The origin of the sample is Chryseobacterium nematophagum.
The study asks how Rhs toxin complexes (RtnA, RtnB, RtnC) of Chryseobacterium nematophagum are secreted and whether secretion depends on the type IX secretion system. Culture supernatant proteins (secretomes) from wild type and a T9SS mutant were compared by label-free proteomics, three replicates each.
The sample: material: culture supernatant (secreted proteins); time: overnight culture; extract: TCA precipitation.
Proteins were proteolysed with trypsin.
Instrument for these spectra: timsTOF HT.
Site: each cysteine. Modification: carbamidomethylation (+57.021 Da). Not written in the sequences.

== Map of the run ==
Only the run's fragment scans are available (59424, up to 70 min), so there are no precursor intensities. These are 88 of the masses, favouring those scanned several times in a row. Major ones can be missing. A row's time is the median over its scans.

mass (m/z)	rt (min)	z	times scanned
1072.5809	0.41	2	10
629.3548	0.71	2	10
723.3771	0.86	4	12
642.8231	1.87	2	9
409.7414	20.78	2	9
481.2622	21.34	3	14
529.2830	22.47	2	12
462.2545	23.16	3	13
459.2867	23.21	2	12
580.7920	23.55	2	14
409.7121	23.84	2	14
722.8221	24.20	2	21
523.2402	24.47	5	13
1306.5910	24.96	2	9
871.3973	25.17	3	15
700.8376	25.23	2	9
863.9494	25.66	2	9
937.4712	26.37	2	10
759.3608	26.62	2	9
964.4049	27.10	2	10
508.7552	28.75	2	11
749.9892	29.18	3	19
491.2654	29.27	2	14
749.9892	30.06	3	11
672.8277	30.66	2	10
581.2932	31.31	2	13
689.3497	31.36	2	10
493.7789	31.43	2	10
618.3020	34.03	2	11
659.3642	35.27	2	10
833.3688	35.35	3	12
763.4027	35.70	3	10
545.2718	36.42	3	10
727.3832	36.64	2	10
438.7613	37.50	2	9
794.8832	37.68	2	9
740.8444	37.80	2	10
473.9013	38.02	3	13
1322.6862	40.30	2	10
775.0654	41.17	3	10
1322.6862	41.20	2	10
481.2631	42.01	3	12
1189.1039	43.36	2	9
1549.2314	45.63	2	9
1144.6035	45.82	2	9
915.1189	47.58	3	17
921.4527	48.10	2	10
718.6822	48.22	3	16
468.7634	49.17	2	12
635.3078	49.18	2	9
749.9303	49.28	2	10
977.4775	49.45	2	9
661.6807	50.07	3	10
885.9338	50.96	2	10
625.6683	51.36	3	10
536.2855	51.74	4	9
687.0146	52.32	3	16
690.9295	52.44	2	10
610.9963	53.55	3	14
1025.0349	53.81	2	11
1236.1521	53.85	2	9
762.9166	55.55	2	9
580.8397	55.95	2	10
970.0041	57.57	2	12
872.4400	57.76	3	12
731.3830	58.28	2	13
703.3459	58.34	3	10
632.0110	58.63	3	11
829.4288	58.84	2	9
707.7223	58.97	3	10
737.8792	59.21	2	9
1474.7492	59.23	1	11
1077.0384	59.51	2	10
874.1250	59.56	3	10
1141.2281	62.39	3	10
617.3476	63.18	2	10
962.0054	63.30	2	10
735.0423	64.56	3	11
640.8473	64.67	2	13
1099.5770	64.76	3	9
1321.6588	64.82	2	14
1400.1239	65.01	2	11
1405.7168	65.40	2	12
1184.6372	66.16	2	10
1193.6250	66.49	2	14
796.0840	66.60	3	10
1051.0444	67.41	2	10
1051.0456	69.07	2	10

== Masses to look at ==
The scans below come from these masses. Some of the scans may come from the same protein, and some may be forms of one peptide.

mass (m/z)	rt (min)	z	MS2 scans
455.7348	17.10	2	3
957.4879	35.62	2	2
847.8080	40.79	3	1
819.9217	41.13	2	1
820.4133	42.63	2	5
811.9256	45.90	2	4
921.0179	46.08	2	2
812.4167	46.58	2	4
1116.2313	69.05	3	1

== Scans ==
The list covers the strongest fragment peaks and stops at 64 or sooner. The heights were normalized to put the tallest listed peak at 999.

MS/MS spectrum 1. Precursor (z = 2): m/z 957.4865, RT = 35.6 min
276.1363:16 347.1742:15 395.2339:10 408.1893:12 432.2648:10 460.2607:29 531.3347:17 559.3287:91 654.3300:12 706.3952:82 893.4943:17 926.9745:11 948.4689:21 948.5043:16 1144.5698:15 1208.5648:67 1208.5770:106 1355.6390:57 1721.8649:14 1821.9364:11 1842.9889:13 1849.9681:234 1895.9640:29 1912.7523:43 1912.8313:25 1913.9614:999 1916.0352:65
Shortlist:
1. M(+15.99)KALVFPGQGSQFVGM(+15.99)GK (prob. 90%)
Peak assignments:
276.1363 b2+
347.1742 b3+
408.1893 y4+
432.2648 a4+
460.2607 b4+
531.3347 a5+
559.3287 b5+
654.3300 y6+
706.3952 b6+
948.4689 prec-H2O++
1144.5698 y12-CH4SO+
1208.5770 y12+
1355.6390 y13+
1913.9614 prec+

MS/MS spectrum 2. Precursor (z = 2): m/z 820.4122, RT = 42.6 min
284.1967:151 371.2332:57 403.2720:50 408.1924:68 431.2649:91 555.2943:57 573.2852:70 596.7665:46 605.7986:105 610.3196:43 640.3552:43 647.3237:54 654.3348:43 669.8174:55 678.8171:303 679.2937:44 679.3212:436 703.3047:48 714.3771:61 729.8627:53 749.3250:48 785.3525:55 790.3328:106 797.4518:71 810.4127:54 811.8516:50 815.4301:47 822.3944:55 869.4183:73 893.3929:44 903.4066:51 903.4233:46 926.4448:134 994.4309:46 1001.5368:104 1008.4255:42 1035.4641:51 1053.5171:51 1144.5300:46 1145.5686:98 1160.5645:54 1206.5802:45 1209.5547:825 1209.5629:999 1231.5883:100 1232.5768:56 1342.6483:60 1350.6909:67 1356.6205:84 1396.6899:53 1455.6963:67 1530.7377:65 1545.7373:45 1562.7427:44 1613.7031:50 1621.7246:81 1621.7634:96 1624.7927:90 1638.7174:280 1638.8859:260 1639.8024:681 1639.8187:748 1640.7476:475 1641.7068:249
Shortlist:
1. ALVFPGQ(+0.98)GSQFVGM(+15.99)GK (prob. 85%)
Peak assignments:
284.1967 b3+
403.2720 a4+
408.1924 y4+
431.2649 b4+
596.7665 y12-NH3++
654.3348 y6+
669.8174 y13-H2O++
678.8171 y13++
679.3212 y13++ isotope
714.3771 b7+
869.4183 y8+
926.4448 y9+
1209.5547 y12+
1356.6205 y13+
1455.6963 y14+
1639.8187 prec+

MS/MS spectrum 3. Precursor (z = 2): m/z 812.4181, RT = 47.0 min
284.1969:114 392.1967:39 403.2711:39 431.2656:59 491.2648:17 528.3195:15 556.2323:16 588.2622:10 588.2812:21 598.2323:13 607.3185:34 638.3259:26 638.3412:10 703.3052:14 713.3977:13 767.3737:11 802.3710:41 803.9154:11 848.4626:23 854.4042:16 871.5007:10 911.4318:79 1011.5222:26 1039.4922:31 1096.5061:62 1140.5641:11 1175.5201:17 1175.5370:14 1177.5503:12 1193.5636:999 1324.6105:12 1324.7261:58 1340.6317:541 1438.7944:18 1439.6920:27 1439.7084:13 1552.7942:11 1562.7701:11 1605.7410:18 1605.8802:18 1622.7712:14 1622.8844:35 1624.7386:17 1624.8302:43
Compared with scan 2, the neutral mass is about 15.99 Da lighter. The peaks in common include that scan's b3+ and b4+. Moved by the same mass: that scan's y4+ to 392.1967, y12+ to 1193.5636, y13+ to 1340.6317, y14+ to 1439.6920.
Shortlist:
1. ALVFPGQGSQ(+0.98)FVGMGK (prob. 99%)
Peak assignments:
284.1969 b3+
392.1967 y4+
403.2711 a4+
431.2656 b4+
491.2648 y5+
528.3195 b5+
556.2323 PGQGSQ(+0.98) internal
588.2812 y12-H2O++
638.3259 y6+
713.3977 b7+
767.3737 y7+
854.4042 y8+
911.4318 y9+
1039.4922 y10+
1096.5061 y11+
1175.5370 y12-H2O+
1193.5636 y12+
1340.6317 y13+
1439.6920 y14+
1552.7942 y15+

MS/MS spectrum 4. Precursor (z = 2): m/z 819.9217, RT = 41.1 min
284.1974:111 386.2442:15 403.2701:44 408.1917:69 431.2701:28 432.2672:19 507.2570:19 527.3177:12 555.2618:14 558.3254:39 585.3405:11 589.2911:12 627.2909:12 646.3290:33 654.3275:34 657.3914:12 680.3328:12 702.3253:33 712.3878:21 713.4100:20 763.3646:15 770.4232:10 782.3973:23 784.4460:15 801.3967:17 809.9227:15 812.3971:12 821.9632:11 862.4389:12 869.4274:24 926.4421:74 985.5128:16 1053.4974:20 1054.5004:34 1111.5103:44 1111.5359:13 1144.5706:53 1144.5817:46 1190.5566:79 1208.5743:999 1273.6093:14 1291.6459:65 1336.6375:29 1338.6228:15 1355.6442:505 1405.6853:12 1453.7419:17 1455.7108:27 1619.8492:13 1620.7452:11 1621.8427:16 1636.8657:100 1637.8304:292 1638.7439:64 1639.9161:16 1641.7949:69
Compared with scan 2, this peptide measures about 0.98 Da lighter. Shared peaks include that scan's b3+, b4+, y4+, y6+, y8+ and y9+. Shifted by that mass: that scan's y12+ to 1208.5743, y13+ to 1355.6442.
Shortlist:
1. ALVFPGQGSQFVGM(+15.99)GK (prob. 99%)
Peak assignments:
284.1974 b3+
403.2701 a4+
408.1917 y4+
431.2701 b4+
507.2570 y5+
585.3405 b6+
654.3275 y6+
770.4232 b8+
782.3973 y7+
862.4389 y9-CH4SO+
869.4274 y8+
926.4421 y9+
985.5128 b10+
1054.5004 y10+
1111.5103 y11+
1144.5817 y12-CH4SO+
1190.5566 y12-H2O+
1208.5743 y12+
1291.6459 y13-CH4SO+
1338.6228 y13-NH3+
1355.6442 y13+

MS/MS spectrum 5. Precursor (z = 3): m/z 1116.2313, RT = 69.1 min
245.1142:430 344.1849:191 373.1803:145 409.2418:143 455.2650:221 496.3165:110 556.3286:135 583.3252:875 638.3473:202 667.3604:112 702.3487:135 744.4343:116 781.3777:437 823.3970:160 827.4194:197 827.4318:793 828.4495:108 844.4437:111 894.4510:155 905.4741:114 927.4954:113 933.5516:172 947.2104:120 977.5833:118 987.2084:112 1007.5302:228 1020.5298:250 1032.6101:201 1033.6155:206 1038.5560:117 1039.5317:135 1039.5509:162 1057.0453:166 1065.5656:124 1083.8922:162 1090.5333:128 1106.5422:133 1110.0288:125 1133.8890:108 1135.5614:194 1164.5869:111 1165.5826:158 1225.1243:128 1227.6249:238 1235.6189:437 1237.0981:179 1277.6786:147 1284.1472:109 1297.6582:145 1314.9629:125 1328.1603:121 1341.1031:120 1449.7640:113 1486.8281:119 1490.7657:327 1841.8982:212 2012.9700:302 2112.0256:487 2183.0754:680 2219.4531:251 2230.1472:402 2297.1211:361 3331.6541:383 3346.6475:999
Shortlist:
1. AVNGLGAEMVAGHSLGEFSALVANGVLSFDDGLK via the M+1 peak (prob. 50%)
2. AVN(+0.98)GLGAEMVAGHSLGEFSALVANGVLSFDDGLK (prob. 10%)
Deamidation and a 13C precursor both add about 1 Da.
Peak assignments, assuming the first:
455.2650 b5+
583.3252 b7+
781.3777 y7+
894.4510 y8+
1164.5869 y11+
1165.5826 y11+ isotope
1235.6189 y12+

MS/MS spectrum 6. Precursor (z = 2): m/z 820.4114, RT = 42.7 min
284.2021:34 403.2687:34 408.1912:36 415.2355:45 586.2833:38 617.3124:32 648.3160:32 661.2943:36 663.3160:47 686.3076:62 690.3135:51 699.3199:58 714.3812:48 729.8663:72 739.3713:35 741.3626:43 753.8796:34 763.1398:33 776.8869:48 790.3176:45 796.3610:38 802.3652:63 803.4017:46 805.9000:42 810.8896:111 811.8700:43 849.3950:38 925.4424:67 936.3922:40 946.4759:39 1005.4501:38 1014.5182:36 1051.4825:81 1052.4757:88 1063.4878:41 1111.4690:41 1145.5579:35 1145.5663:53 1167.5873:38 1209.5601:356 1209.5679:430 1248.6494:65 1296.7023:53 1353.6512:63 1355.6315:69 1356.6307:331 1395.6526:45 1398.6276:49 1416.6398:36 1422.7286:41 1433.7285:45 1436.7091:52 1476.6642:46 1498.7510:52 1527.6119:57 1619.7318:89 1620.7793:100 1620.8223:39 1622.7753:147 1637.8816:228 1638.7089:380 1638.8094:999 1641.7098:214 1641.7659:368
Same neutral mass and time as scan 2, whose b3+, b7+, y4+, y12+ and y13+ recur. So this is probably the same peptide, though this scan can't settle it alone.
Shortlist: not identified

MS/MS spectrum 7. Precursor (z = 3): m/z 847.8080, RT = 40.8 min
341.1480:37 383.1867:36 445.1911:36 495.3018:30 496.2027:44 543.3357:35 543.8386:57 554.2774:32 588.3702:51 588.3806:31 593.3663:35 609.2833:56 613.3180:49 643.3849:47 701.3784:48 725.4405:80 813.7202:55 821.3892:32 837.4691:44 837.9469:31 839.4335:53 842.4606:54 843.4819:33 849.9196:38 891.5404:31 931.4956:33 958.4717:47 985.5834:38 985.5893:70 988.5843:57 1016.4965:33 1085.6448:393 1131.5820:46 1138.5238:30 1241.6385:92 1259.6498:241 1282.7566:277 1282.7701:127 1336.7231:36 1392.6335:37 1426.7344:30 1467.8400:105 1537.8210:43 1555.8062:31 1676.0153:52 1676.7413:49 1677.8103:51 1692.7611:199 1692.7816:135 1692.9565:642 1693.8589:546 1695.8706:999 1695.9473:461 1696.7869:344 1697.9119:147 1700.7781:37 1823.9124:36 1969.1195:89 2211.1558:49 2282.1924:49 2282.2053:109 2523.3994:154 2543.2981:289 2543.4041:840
Shortlist:
1. ESDLKKTEVTQPSIFIHSVAALK (prob. 90%)
Peak assignments:
445.1911 b4+
588.3702 y6+
701.3784 b6+
725.4405 y7+
985.5834 y9+
1131.5820 b10+
1241.6385 b11-H2O+
1259.6498 b11+
1282.7566 y12+
1426.7344 b13-NH3+
1969.1195 y18+
2211.1558 b20+
2282.2053 b21+

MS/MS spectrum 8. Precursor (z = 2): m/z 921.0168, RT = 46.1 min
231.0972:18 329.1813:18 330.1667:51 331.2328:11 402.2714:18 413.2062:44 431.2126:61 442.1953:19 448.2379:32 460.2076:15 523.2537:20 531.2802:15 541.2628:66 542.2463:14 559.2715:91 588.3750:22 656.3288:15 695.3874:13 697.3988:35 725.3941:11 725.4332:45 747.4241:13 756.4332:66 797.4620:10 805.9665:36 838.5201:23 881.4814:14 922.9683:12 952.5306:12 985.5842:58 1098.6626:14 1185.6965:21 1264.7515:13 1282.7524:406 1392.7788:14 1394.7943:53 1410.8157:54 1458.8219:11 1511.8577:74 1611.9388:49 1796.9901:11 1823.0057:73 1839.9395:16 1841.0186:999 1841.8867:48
Compared with scan 7, the neutral mass is about 700.38 Da lighter. The peaks in common include that scan's y6+, y7+, y9+ and y12+. Moved by the same mass: scan 7's b11+ to 559.2715 (b5+ here).
Shortlist:
1. TEVTQPSIFIHSVAALK (prob. 99%)
Peak assignments:
231.0972 b2+
329.1813 VTQ internal
330.1667 b3+
331.2328 y3+
402.2714 y4+
413.2062 b4-H2O+
431.2126 b4+
531.2802 a5+
541.2628 b5-H2O+
542.2463 b5-NH3+
559.2715 b5+
588.3750 y6+
656.3288 b6+
695.3874 PSIFIH internal
697.3988 y13-NH3++
725.4332 y7+
747.4241 y14-H2O++
756.4332 y14++
797.4620 y15-NH3++
805.9665 y15++
838.5201 y8+
985.5842 y9+
1098.6626 y10+
1185.6965 y11+
1264.7515 y12-H2O+
1282.7524 y12+
1410.8157 y13+
1511.8577 y14+
1841.0186 prec+

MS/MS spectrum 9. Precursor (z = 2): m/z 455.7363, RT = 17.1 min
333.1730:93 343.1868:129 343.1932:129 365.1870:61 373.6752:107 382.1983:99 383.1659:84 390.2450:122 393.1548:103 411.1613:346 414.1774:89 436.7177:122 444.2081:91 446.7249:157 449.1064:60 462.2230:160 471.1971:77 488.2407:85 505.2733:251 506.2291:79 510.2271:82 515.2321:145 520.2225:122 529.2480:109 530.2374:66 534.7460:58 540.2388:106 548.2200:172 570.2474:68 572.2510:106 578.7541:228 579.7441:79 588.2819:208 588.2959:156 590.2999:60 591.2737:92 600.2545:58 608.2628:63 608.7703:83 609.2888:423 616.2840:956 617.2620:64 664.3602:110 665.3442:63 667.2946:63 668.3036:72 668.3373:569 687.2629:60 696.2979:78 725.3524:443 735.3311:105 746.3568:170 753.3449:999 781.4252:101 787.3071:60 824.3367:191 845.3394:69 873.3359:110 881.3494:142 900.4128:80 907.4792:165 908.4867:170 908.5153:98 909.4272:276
Shortlist:
1. ELYDSRK (prob. 98%)
Peak assignments:
373.6752 b6-H2O++
390.2450 y3+
446.7249 prec-H2O++
488.2407 y4-NH3+
505.2733 y4+
608.2628 b5+
668.3373 y5+
746.3568 b6-H2O+
781.4252 y6+

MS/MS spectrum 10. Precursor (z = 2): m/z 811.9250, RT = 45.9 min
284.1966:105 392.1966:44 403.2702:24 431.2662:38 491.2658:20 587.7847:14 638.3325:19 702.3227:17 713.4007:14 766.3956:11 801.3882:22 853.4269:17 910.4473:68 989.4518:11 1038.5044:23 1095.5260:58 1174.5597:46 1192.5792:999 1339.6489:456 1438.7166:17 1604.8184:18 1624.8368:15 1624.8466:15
Relative to scan 3, this peptide measures about 0.99 Da lighter. The peaks in common include that scan's b3+, b4+, b7+, y4+, y5+ and y6+. Moved by the same mass: that scan's y7+ to 766.3956, y8+ to 853.4269, y9+ to 910.4473, y10+ to 1038.5044, y11+ to 1095.5260.
Shortlist:
1. ALVFPGQGSQFVGMGK (prob. 99%)
Peak assignments:
284.1966 b3+
392.1966 y4+
403.2702 a4+
431.2662 b4+
491.2658 y5+
587.7847 y12-H2O++
638.3325 y6+
713.4007 b7+
766.3956 y7+
853.4269 y8+
910.4473 y9+
1038.5044 y10+
1095.5260 y11+
1174.5597 y12-H2O+
1192.5792 y12+
1339.6489 y13+
1438.7166 y14+

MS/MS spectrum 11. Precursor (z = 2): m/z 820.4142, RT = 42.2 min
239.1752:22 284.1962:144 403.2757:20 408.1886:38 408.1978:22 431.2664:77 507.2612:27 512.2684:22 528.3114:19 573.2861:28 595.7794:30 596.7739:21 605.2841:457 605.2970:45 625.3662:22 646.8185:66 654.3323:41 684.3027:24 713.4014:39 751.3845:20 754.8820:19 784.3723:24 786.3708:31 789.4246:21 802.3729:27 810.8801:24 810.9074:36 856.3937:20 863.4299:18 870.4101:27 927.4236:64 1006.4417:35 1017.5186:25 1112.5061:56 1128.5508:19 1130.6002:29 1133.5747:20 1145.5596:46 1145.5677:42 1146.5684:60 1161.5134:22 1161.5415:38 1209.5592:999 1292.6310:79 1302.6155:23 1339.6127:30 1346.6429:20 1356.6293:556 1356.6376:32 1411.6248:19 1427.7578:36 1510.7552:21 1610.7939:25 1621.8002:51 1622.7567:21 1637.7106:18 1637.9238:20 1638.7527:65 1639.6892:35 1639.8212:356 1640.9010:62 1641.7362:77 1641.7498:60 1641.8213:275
The same precursor as scan 2 and at about the same time. A modification may sit on another residue here, which would move the fragments between the two sites. Recurring here: scan 2's b3+, b4+, y4+, y6+, y12+ and y13+.
Shortlist:
1. ALVFPGQGSQ(+0.98)FVGM(+15.99)GK (prob. 95%)
Peak assignments:
284.1962 b3+
408.1886 y4+
431.2664 b4+
507.2612 y5+
528.3114 b5+
573.2861 y12-CH4SO++
596.7739 y12-NH3++
605.2841 y12++
654.3323 y6+
713.4014 b7+
863.4299 y9-CH4SO+
870.4101 y8+
927.4236 y9+
1112.5061 y11+
1133.5747 b11+
1145.5596 y12-CH4SO+
1146.5684 y12-CH4SO+ isotope
1209.5592 y12+
1292.6310 y13-CH4SO+
1339.6127 y13-NH3+
1356.6293 y13+
1639.8212 prec+

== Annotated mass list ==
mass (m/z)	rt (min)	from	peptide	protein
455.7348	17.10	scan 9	ELYDSRK	fabD
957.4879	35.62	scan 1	M(+15.99)KALVFPGQGSQFVGM(+15.99)GK	fabD
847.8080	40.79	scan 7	ESDLKKTEVTQPSIFIHSVAALK	fabD
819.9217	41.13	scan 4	ALVFPGQGSQFVGM(+15.99)GK	fabD
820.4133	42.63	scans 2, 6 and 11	ALVFPGQGSQ(+0.98)FVGM(+15.99)GK	fabD
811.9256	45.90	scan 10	ALVFPGQGSQFVGMGK	fabD
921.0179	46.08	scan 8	TEVTQPSIFIHSVAALK	fabD
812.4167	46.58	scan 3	ALVFPGQGSQ(+0.98)FVGMGK	fabD
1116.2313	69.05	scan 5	AVNGLGAEMVAGHSLGEFSALVANGVLSFDDGLK via the M+1 peak (only a guess)	fabD, if the peptide is right

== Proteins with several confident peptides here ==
- Scans 1, 2, 3, 4, 7, 8, 9, 10 and 11: 5 peptides of Malonyl CoA-acyl carrier protein transacylase (fabD, A0A3M7LG60). These scans cover residues 1-25 and 51-73 of its 291 residues. Scan 5 may belong here too.